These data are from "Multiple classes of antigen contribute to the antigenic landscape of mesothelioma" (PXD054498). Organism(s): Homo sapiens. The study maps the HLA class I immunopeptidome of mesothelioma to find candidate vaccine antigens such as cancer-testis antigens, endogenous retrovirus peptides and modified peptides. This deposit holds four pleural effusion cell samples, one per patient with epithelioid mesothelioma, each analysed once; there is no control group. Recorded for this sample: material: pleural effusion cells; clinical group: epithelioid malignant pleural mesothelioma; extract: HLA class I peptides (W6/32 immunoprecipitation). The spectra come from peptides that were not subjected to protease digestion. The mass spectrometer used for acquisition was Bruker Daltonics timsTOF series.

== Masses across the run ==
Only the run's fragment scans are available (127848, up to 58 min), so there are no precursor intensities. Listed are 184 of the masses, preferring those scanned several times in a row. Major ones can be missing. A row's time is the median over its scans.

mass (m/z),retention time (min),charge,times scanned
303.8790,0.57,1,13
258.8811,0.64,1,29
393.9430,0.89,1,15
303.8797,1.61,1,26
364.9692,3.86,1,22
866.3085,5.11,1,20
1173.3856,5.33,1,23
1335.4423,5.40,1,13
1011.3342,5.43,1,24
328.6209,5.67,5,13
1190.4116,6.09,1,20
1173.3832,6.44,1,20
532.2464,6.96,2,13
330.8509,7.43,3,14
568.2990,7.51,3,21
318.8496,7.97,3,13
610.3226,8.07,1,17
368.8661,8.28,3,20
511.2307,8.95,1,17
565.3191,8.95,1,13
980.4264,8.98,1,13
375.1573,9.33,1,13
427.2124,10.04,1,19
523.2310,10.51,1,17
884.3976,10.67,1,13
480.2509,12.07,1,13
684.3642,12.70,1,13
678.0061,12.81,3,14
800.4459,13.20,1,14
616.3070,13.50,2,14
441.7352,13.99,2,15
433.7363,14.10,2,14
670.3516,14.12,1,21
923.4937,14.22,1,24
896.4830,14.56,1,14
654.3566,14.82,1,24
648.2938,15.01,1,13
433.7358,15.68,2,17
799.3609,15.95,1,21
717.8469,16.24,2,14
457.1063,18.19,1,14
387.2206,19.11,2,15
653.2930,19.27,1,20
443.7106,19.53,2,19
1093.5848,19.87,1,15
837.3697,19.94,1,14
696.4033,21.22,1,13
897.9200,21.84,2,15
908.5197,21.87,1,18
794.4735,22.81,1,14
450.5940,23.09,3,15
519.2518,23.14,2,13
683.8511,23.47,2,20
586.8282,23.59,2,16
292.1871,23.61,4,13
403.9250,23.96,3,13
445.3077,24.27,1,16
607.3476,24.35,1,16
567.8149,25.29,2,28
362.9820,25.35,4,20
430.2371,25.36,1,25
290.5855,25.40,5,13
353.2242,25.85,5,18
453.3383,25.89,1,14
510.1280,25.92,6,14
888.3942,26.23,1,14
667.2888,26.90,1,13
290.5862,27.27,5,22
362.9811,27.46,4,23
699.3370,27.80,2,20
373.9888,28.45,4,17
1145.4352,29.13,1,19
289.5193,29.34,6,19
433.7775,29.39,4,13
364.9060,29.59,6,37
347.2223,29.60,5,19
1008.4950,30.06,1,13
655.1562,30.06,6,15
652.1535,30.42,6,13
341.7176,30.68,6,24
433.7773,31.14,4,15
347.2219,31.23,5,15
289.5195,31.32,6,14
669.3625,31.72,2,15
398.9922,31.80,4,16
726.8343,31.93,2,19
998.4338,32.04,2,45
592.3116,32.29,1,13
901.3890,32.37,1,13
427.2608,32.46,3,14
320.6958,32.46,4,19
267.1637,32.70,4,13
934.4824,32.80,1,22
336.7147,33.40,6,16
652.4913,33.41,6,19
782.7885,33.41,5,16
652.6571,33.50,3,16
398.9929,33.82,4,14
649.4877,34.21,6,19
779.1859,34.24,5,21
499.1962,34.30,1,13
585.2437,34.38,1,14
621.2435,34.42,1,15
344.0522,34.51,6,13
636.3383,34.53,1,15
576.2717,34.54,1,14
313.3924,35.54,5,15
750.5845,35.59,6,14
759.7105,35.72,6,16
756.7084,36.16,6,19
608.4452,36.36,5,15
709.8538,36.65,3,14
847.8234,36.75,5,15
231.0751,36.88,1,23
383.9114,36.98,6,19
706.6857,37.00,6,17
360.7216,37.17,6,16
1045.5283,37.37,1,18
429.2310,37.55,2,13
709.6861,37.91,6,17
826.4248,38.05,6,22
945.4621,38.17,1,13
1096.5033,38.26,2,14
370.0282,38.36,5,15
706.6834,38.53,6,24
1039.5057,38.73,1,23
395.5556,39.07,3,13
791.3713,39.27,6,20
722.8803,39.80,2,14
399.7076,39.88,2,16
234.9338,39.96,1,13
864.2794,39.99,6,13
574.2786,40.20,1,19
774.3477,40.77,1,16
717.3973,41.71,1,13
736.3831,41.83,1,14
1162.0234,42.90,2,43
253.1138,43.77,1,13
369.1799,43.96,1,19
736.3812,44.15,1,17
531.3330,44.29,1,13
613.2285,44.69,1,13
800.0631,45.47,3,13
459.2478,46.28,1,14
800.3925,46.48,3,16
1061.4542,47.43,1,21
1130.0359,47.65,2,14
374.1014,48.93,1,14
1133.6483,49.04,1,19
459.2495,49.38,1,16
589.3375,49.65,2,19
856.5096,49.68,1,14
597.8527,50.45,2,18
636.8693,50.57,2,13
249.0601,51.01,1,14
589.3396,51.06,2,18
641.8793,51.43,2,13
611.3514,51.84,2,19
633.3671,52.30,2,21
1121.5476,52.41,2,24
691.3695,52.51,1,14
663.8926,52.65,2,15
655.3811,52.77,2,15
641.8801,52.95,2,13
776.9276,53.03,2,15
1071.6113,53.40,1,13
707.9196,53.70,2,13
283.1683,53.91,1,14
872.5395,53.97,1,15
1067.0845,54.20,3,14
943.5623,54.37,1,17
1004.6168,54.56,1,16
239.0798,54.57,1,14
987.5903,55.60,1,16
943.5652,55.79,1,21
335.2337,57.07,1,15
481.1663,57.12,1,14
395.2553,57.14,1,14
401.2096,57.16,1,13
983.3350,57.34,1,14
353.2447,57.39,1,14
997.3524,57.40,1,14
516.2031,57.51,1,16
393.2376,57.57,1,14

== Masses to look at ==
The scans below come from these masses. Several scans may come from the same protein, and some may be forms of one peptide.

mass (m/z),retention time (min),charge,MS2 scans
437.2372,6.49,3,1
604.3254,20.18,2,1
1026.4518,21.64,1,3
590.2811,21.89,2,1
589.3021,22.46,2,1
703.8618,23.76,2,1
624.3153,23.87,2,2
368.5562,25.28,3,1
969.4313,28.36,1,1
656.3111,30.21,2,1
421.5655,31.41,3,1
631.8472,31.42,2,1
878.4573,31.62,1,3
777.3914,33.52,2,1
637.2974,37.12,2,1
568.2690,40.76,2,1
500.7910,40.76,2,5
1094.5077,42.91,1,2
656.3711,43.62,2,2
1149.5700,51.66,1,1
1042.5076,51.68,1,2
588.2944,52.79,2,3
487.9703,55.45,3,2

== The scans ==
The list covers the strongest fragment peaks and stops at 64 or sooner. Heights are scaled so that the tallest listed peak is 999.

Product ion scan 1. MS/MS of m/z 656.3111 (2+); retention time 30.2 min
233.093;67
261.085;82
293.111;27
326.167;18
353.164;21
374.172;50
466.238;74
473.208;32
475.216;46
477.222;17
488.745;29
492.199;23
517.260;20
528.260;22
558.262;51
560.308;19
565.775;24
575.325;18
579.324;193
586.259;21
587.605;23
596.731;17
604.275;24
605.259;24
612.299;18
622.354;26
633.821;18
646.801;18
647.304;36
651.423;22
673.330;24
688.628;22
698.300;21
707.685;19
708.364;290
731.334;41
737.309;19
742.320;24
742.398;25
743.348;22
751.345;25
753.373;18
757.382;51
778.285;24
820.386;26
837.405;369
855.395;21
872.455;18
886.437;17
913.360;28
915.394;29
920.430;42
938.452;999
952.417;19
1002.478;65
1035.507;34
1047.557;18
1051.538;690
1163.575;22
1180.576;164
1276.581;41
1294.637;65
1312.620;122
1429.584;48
Proposed sequence: MEITEELRQY (high)
Fragment matches:
a2 233.093
y2-17 293.111
b3 374.172
y3 466.238
b4 475.216
b9^2 565.775
y4 579.324
prec-18^2 647.304
y5 708.364
y6-17 820.386
y6 837.405
y7 938.452
b8 1002.478
y8 1051.538
y9 1180.576

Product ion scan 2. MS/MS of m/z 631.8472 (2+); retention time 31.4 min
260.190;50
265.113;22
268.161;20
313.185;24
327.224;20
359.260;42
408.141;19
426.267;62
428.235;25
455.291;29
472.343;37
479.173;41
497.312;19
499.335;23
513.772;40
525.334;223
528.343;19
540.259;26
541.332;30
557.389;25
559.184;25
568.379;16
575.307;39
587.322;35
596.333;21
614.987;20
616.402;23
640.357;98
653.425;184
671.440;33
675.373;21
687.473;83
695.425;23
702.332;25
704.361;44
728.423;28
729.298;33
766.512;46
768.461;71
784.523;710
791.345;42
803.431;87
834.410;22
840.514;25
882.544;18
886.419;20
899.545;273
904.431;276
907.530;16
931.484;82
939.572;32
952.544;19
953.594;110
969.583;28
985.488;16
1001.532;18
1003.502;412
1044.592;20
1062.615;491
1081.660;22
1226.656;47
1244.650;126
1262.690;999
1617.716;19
Proposed sequence: AEYDPSKLVKL (high)
Fragment matches:
y2 260.190
int PSK 313.185
y3 359.260
int EYD 408.141
int PSKL 426.267
y4 472.343
b4 479.173
int PSKLV 525.334
y10-18^2 587.322
y10^2 596.333
int PSKLVK 653.425
y6 687.473
y7-18 766.512
y7 784.523
b7 791.345
b8-18 886.419
y8 899.545
b8 904.431
b9-18 985.488
b9 1003.502
y9-18 1044.592
y9 1062.615
prec 1262.690

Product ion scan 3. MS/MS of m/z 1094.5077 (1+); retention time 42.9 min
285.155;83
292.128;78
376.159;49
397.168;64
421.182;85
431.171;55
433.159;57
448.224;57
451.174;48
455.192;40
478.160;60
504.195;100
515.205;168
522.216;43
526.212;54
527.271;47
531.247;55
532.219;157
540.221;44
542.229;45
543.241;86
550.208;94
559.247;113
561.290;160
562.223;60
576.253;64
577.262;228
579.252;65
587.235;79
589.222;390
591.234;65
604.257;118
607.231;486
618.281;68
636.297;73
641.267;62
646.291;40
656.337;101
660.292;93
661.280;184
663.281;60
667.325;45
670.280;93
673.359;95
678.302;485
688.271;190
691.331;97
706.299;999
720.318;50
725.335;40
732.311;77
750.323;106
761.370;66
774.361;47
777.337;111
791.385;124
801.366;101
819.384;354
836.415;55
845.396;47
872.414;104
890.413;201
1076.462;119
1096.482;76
Proposed sequence: EEYQGVIAW (high)
Fragment matches:
int QGV 285.155
int YQ 292.128
a4 522.216
b4 550.208
b5-18 589.222
b5 607.231
y6-17 656.337
y6 673.359
a6 678.302
b6-18 688.271
b6 706.299
a7 791.385
b7-18 801.366
b7 819.384
y7 836.415
b8-18 872.414
b8 890.413

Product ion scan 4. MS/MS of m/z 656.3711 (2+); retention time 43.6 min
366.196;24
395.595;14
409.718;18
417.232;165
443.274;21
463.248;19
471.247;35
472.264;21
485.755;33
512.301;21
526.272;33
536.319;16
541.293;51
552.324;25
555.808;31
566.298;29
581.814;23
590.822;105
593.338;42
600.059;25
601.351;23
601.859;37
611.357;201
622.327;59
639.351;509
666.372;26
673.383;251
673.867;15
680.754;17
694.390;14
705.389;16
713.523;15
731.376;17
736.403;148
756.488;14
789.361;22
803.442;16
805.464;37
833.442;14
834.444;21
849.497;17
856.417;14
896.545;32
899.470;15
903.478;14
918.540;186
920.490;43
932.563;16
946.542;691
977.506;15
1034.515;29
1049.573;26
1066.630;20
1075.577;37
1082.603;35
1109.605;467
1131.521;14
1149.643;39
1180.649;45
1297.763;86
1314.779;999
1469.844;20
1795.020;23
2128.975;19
Proposed sequence: SPRANLPPLYAL (high)
Fragment matches:
y3 366.196
b8^2 417.232
b5 526.272
int PRANL 552.324
y10-17^2 555.808
b11-18^2 581.814
b11^2 590.822
a6 611.357
b6-17 622.327
b6 639.351
y6 673.383
b7 736.403
a8 805.464
b8 833.442
a9 918.540
b9 946.542
b10 1109.605
b11 1180.649

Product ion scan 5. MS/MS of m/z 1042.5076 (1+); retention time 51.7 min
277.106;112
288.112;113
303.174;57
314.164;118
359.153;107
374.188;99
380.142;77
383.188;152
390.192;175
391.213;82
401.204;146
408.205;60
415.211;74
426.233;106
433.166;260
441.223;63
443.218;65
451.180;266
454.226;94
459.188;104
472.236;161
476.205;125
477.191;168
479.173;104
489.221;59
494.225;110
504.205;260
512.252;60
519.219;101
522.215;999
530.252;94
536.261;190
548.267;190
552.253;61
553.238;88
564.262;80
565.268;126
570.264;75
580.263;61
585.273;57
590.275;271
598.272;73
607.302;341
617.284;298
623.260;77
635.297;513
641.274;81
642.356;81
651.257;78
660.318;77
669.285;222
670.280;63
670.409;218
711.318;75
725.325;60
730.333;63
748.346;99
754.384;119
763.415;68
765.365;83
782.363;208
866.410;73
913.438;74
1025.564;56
Proposed sequence: AYSEAIFEL (high)
Fragment matches:
int SEA 288.112
int EAI 314.164
int YSE 380.142
y3-18 390.192
int SEAI 401.204
y3 408.205
b4-18 433.166
b4 451.180
a5 494.225
b5-18 504.205
b5 522.215
a6 607.302
b6-18 617.284
b6 635.297
b7 782.363

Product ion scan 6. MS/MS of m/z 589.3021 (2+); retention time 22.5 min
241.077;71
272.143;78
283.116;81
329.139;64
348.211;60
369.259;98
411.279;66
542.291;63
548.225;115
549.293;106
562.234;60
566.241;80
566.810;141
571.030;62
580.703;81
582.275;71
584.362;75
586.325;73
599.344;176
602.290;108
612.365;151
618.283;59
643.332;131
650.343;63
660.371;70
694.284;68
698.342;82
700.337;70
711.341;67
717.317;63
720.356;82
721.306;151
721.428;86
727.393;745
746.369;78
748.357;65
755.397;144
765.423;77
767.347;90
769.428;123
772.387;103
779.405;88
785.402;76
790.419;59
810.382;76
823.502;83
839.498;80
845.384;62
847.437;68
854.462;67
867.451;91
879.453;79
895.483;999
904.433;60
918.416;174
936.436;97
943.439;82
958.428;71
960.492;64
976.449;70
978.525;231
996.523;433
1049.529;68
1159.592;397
Proposed sequence: KLQELDPATY (high)
Fragment matches:
y5-18 548.225
y5 566.241
b5 612.365
b6 727.393
b8 895.483
y8-18 918.416
y8 936.436
b9-18 978.525
b9 996.523

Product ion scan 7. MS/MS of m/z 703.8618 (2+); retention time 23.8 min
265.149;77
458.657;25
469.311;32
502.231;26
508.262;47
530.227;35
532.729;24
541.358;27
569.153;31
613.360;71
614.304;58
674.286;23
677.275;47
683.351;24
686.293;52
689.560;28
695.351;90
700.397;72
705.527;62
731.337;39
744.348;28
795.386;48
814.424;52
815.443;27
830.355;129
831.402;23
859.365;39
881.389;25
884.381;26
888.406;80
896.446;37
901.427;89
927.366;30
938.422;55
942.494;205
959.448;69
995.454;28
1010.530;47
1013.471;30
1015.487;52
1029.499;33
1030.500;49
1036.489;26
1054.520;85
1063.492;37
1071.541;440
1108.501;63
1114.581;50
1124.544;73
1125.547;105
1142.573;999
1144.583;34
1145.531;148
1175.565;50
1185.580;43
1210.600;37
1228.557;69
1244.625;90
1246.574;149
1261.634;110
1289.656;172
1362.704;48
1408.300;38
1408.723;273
Proposed sequence: LKINGSSNQEAFV (high)
Fragment matches:
y2 265.149
b4 469.311
b6 613.360
b7-17 683.351
prec-17^2 695.351
b7 700.397
b8 814.424
y8 881.389
y9 938.422
b9 942.494
b10-17 1054.520
b10 1071.541
a11 1114.581
b11-18 1124.544
b11-17 1125.547
b11 1142.573
a12 1261.634
b12 1289.656

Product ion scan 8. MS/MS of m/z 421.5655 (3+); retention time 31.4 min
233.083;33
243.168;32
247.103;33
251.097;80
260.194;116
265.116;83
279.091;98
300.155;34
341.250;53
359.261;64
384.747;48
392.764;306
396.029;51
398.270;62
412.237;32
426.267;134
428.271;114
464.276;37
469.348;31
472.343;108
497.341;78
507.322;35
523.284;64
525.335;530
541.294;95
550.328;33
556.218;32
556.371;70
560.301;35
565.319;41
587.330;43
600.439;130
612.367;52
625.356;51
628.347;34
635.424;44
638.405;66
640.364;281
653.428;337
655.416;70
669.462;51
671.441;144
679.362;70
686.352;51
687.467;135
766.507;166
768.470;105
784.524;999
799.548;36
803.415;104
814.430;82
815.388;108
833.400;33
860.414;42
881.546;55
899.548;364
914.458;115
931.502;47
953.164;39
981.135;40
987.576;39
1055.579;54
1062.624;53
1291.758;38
Same neutral mass as scan 2, at another charge and at about the same time. Shared peaks include scan 2's y2, y3, y4, y6, y7 and y8.
Proposed sequence: AEYDPSKLVKL (high)
Fragment matches:
y2-17 243.168
int YD-28 251.097
y2 260.194
int YD 279.091
y3-18 341.250
y3 359.261
y7^2 392.764
int PSKL 426.267
int KLVK 469.348
y4 472.343
int PSKLV 525.335
y10-18^2 587.330
y5 600.439
int PSKLVK 653.428
y6-18 669.462
y6 687.467
y7-18 766.507
y7 784.524
y8-18 881.546
y8 899.548

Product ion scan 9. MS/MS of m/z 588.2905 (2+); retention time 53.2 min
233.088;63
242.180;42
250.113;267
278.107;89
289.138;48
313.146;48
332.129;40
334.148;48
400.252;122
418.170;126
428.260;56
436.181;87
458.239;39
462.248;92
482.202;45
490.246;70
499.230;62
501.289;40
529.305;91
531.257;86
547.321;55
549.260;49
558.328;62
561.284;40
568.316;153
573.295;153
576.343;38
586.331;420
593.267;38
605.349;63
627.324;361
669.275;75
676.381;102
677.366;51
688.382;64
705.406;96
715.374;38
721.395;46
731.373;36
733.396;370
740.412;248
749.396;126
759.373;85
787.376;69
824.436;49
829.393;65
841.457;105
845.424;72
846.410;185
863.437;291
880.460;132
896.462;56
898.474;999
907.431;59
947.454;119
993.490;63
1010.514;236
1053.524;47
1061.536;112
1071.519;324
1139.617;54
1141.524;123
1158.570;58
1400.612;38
Proposed sequence: NYGTIKWFF (high)
Fragment matches:
int IK 242.180
a2 250.113
b2 278.107
y2 313.146
int WF 334.148
int GTIK 400.252
b4-18 418.170
int IKW 428.260
b4 436.181
int KWF 462.248
y3 499.230
int TIKW 529.305
b5 549.260
y4 627.324
b6 677.366
y5 740.412
y6-17 824.436
y6 841.457
b7-18 845.424
b7-17 846.410
b7 863.437
y7-18 880.460
y7 898.474
b8-17 993.490
b8 1010.514
y8 1061.536

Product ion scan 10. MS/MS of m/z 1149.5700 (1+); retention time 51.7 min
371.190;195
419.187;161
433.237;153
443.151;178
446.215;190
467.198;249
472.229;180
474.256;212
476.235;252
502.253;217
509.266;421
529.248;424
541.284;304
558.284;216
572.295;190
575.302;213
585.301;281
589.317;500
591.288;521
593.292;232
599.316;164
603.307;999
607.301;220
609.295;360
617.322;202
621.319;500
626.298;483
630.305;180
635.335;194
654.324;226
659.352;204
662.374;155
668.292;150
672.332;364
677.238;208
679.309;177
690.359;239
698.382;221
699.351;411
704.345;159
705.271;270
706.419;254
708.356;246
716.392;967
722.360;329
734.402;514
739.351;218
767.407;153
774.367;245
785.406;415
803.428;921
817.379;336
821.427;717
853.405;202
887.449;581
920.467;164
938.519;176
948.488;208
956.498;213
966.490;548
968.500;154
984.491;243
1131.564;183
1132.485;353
Proposed sequence: VYIGSTLSYF (high)
Fragment matches:
b4 433.237
b5-18 502.253
y4 529.248
b6-18 603.307
b6 621.319
y5 630.305
b7-18 716.392
b7 734.402
y7 774.367
b8-18 803.428
b8 821.427
y8 887.449
a9 956.498
b9-18 966.490
b9 984.491
prec-18 1131.564

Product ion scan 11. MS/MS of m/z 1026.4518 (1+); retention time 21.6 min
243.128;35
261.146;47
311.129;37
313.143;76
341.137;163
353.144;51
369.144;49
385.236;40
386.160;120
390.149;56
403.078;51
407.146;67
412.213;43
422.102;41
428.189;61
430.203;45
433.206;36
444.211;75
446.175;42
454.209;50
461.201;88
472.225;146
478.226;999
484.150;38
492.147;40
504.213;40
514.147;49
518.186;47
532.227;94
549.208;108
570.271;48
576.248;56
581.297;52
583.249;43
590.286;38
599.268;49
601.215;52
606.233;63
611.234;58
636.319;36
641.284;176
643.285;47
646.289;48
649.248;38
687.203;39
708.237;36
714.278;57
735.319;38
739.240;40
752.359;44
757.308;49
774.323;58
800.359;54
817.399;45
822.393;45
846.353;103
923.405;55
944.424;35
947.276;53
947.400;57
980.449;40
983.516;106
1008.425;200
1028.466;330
Proposed sequence: NEAAYPQSF (high)
Fragment matches:
int PQS 313.143
b4-17 369.144
b4 386.160
y4-17 461.201
y4 478.226
b5 549.208
y5 641.284
b6 646.289
b7-17 757.308
b7 774.323
prec-18 1008.425

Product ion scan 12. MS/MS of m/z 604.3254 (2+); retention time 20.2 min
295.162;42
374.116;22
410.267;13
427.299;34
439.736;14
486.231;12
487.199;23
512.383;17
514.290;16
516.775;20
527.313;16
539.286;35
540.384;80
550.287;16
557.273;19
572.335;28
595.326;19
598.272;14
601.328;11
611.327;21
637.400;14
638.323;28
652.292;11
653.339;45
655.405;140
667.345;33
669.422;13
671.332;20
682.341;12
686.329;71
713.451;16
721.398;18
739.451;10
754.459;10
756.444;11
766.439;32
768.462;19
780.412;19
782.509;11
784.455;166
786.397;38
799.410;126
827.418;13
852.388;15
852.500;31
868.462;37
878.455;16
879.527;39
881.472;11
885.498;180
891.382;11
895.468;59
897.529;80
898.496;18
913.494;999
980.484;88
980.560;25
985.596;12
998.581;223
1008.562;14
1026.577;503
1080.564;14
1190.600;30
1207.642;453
Proposed sequence: KVKALDEELY (high)
Fragment matches:
y2 295.162
int DEE 374.116
b4-17 410.267
b4 427.299
int LDEE 487.199
a5 512.383
b5 540.384
prec-18^2 595.326
b6-18 637.400
b6 655.405
a7 756.444
b7-18 766.439
b7 784.455
y7 852.388
a8 885.498
b8-18 895.468
b8 913.494
y8 980.484
a9 998.581
b9-18 1008.562
b9 1026.577
prec 1207.642

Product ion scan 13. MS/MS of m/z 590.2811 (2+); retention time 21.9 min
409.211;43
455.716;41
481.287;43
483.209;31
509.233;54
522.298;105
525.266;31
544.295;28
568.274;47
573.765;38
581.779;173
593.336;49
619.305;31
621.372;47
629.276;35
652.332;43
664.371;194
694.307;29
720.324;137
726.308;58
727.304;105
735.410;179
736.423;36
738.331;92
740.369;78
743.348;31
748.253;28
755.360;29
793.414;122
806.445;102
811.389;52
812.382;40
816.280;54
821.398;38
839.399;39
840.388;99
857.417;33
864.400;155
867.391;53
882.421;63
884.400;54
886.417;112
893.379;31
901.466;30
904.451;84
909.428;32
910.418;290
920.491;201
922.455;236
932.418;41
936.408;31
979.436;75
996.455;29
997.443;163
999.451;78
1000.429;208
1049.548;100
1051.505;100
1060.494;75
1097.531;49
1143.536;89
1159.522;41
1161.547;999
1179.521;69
Proposed sequence: QEEEARLASF (high)
Fragment matches:
b8-17^2 455.716
y5 593.336
y6 664.371
y7 793.414
y8-18 904.451
b8-18 909.428
b8-17 910.418
y8 922.455
b9-17 997.443
y9 1051.505

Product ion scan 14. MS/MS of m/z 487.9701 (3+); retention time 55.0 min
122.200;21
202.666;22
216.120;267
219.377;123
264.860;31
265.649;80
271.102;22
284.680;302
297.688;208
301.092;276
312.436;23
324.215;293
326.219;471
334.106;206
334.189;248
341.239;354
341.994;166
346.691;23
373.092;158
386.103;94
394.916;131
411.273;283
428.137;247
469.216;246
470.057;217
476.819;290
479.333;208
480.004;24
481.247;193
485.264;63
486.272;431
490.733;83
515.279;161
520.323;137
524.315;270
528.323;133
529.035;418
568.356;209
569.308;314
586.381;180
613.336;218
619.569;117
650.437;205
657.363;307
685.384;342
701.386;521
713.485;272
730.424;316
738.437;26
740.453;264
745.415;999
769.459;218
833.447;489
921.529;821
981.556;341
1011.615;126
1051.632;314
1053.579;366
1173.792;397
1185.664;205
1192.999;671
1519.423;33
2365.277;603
Proposed sequence: unidentified

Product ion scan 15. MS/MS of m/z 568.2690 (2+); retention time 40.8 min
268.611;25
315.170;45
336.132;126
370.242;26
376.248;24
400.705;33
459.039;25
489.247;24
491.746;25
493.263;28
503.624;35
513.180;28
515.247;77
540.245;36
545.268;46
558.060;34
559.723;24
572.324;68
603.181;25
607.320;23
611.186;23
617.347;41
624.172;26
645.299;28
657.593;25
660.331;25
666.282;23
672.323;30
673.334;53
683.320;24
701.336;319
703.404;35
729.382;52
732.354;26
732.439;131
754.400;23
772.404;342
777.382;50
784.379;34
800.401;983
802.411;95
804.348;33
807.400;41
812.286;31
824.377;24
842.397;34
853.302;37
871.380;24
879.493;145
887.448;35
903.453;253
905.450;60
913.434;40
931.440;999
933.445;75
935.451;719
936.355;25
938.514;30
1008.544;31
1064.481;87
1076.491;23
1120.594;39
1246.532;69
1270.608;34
Proposed sequence: AEGTRWVMW (high)
Fragment matches:
int GTR 315.170
y2 336.132
b7^2 400.705
b5 515.247
a6 673.334
b6-18 683.320
b6 701.336
a7 772.404
y5 777.382
b7 800.401
a8 903.453
b8-18 913.434
b8 931.440
y7 935.451
y8 1064.481

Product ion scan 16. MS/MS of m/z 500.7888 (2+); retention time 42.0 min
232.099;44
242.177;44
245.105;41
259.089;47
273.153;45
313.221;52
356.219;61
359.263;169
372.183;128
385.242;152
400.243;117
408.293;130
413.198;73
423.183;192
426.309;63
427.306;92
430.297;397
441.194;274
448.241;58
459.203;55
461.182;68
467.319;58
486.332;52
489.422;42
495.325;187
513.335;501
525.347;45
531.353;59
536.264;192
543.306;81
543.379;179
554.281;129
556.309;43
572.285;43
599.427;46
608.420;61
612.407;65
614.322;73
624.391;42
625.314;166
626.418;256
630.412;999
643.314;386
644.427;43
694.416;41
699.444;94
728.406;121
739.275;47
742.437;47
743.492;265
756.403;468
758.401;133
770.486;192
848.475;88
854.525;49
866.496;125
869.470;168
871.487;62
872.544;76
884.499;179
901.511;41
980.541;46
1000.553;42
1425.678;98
Proposed sequence: VNREGSLLI (medium) / SPWKGSLLL (very low)
Fragment matches, taking the likeliest candidate:
y7-18^2 385.242
y4-18 427.306
b6-18 625.314
b6 643.314
a7 728.406
b7 756.403
b8 869.470
y8-17 884.499
y8 901.511

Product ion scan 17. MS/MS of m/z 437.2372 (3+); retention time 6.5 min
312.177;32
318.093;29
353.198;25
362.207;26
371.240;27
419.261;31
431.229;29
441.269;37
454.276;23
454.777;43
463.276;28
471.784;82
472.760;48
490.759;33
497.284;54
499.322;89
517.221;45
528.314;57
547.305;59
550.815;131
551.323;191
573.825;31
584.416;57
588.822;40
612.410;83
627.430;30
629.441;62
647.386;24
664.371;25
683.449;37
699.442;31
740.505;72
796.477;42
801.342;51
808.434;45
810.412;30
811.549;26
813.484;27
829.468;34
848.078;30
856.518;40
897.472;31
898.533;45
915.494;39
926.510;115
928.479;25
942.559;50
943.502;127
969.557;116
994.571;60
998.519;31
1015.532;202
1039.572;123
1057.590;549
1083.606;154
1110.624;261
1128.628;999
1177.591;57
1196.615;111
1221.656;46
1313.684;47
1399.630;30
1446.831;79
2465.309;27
Proposed sequence: ITRKIKDSDAY (high)
Fragment matches:
int DSD 318.093
b3 371.240
b7-18^2 419.261
prec-18^3 431.229
b8-17^2 463.276
b8^2 471.784
b4 499.322
a5 584.416
b5 612.410
b6 740.505
b8 942.559
b9-18 1039.572
b9 1057.590
b10-18 1110.624
b10 1128.628
y10 1196.615

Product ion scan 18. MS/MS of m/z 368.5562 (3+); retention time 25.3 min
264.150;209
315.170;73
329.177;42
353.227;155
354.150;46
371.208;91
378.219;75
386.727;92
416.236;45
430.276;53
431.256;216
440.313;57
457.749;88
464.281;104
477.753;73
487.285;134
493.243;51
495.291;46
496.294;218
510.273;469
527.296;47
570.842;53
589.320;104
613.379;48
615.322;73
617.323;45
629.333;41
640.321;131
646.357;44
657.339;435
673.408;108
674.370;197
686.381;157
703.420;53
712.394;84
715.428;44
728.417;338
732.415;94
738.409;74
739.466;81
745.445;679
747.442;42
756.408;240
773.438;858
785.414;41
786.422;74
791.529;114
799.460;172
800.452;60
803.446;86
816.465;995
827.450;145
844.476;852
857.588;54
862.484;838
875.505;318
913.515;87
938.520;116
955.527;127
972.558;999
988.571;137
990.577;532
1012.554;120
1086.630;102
Proposed sequence: none found

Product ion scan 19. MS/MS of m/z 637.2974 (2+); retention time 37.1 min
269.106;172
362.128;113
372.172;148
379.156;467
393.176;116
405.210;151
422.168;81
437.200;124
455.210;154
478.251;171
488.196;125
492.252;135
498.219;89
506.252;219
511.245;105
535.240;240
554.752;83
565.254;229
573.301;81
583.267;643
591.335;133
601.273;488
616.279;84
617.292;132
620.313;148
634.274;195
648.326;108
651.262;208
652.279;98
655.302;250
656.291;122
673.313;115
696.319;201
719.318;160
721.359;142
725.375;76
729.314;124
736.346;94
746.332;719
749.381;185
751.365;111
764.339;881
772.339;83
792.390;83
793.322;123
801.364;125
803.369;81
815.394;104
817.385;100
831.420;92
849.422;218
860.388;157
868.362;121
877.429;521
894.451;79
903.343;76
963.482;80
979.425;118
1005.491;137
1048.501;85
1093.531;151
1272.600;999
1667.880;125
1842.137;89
Proposed sequence: EEITQYIQSY (high)
Fragment matches:
y2 269.106
b3 372.172
y3-18 379.156
int TQY 393.176
int QYI 405.210
b4-18 455.210
y4-18 492.252
int ITQY 506.252
b5-18 583.267
b5 601.273
y5-18 655.302
y5-17 656.291
y5 673.313
a6 736.346
b6-18 746.332
b6 764.339
y6 801.364
a7 849.422
b7-17 860.388
b7 877.429
b8 1005.491

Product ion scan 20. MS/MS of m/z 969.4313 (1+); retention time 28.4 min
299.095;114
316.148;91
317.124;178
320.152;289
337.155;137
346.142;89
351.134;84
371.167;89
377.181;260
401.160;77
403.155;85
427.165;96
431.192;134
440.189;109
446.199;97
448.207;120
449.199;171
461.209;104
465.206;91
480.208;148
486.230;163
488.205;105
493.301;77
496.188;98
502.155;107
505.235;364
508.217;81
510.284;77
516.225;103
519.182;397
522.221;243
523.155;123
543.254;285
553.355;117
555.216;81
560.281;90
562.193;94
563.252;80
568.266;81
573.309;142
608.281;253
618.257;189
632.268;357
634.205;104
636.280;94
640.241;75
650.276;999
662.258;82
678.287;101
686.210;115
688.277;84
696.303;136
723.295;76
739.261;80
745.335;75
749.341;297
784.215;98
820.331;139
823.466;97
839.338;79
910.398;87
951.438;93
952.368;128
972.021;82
Proposed sequence: GYVQGMSDL (high)
Fragment matches:
y3-18 316.148
int QGM 317.124
b3 320.152
b4-17 431.192
b4 448.207
y4 465.206
b5-17 488.205
b5 505.235
y5 522.221
a6 608.281
b6-18 618.257
y6-18 632.268
b6 636.280
y6 650.276
b7 723.295
y7 749.341
b8-18 820.331
prec-18 951.438
prec-17 952.368

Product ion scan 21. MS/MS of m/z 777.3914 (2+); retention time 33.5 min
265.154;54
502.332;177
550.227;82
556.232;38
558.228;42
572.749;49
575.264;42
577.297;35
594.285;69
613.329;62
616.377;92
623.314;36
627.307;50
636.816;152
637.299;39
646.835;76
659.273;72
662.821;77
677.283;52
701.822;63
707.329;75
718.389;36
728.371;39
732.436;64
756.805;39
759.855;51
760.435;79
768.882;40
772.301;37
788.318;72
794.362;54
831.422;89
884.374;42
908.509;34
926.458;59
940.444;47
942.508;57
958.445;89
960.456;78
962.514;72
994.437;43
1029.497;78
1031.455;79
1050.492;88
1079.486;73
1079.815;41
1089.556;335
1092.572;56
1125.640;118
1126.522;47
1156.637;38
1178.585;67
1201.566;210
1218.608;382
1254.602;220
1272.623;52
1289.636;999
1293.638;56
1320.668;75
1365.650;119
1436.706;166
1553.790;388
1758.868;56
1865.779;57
Compared with scan 7, the neutral mass is about 147.06 Da heavier. Recurring here: scan 7's y2. Shifted by that mass: scan 7's b4 to 616.377 (b5 here), b6 to 760.435 (b7 here), b9 to 1089.556 (b10 here), b10 to 1218.608 (b11 here), b11 to 1289.636 (b12 here).
Proposed sequence: FLKINGSSNQEAFV (high)
Fragment matches:
y2 265.154
b4 502.332
b5 616.377
b12-17^2 636.816
y6 707.329
a7 732.436
b7 760.435
prec-17^2 768.882
y7 794.362
b10 1089.556
b11-17 1201.566
b11 1218.608
b12-17 1272.623
b12 1289.636
y12 1293.638
b13 1436.706
prec 1553.790

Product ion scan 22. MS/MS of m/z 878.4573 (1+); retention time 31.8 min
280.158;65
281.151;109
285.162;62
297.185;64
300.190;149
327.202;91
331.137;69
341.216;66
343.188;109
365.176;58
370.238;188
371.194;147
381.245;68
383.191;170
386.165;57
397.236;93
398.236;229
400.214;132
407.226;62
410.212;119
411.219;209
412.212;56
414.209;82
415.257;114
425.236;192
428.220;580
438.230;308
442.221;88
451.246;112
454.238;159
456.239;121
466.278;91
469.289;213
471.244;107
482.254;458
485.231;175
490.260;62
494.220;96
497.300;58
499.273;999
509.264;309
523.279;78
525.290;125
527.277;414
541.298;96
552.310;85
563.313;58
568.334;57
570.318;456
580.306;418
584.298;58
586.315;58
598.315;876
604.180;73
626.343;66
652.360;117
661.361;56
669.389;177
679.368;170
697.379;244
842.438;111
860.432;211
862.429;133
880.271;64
Proposed sequence: AEGLGVAVY (fairly high)
Fragment matches:
y2 281.151
int GLGV 327.202
int LGVA 341.216
b4 371.194
a5 400.214
b5-18 410.212
b5 428.220
y4 451.246
b6-18 509.264
b6 527.277
a7 570.318
b7-18 580.306
b7 598.315
a8 669.389
b8-18 679.368
b8 697.379
prec-18 860.432

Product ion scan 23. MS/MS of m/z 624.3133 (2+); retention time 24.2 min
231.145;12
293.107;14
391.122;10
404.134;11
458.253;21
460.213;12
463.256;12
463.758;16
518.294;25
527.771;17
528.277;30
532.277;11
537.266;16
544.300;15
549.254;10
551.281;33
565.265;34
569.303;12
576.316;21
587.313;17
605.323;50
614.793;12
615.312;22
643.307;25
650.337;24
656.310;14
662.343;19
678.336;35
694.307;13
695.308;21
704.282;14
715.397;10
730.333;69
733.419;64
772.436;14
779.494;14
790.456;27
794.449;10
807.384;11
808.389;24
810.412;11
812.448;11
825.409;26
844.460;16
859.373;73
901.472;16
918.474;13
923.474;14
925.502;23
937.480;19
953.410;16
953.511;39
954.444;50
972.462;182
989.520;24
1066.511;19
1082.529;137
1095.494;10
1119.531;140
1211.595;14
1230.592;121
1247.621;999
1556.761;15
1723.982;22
Proposed sequence: KFLESKGYEF (high)
Fragment matches:
int LESK 458.253
b4 518.294
b5-18 587.313
b5 605.323
prec-18^2 615.312
y5 643.307
b6-18 715.397
y6 730.333
b6 733.419
b7-18 772.436
b7 790.456
y7 859.373
a8 925.502
b8 953.511
y8-18 954.444
y8 972.462
b9 1082.529
y9 1119.531
prec 1247.621

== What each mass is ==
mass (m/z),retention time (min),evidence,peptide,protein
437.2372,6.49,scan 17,ITRKIKDSDAY,URGCP
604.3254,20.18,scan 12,KVKALDEELY,GFPT2
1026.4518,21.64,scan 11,NEAAYPQSF,GEMIN8
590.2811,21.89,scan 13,QEEEARLASF,NAIP
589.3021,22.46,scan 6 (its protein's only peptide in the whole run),KLQELDPATY,ANKRD12 (rests on one peptide)
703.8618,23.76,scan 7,LKINGSSNQEAFV,SLC43A2
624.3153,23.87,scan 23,KFLESKGYEF,GFPT2
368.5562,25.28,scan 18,no label,-
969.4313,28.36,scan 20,GYVQGMSDL,TBC1D15 (or a close relative)
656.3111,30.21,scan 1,MEITEELRQY,GEMIN8
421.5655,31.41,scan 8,AEYDPSKLVKL,NAIP
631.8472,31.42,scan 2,AEYDPSKLVKL,NAIP
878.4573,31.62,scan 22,AEGLGVAVY,MFSD12
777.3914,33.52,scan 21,FLKINGSSNQEAFV,SLC43A2
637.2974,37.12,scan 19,EEITQYIQSY,NAIP
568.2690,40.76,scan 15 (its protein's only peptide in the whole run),AEGTRWVMW,DNMT3A (rests on one peptide)
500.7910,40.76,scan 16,VNREGSLLI (uncertain),-
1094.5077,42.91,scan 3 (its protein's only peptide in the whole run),EEYQGVIAW,ERFL (or a close relative) (rests on one peptide)
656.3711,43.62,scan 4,SPRANLPPLYAL,OASL
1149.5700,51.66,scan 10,VYIGSTLSYF,P2RX7
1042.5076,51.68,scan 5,AYSEAIFEL,URGCP
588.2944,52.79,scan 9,NYGTIKWFF,P2RX7
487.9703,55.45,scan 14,no label,-

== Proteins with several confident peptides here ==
- Scans 1 and 11: 2 peptides of Gem-associated protein 8 (GEMIN8, Q9NWZ8). These scans cover residues 68-76 and 137-146 of its 242 residues.
- Scans 2, 8, 13 and 19: 3 peptides of Baculoviral IAP repeat-containing protein 1 (NAIP, Q13075). These scans cover residues 157-166, 234-243 and 1140-1150 of its 1403 residues.
- Scans 5 and 17: 2 peptides of Up-regulator of cell proliferation (URGCP, Q8TCY9). These scans cover residues 479-489 and 894-902 of its 931 residues.
- Scans 7 and 21: 2 peptides of Large neutral amino acids transporter small subunit 4 (SLC43A2, Q8N370). These scans cover residues 556-569 of its 569 residues.
- Scans 9 and 10: 2 peptides of P2X purinoceptor 7 (P2RX7, Q99572). These scans cover residues 25-33 and 335-344 of its 595 residues.
- Scans 12 and 23: 2 peptides of Glutamine--fructose-6-phosphate aminotransferase [isomerizing] 2 (GFPT2, O94808). These scans cover residues 62-71 and 131-140 of its 682 residues.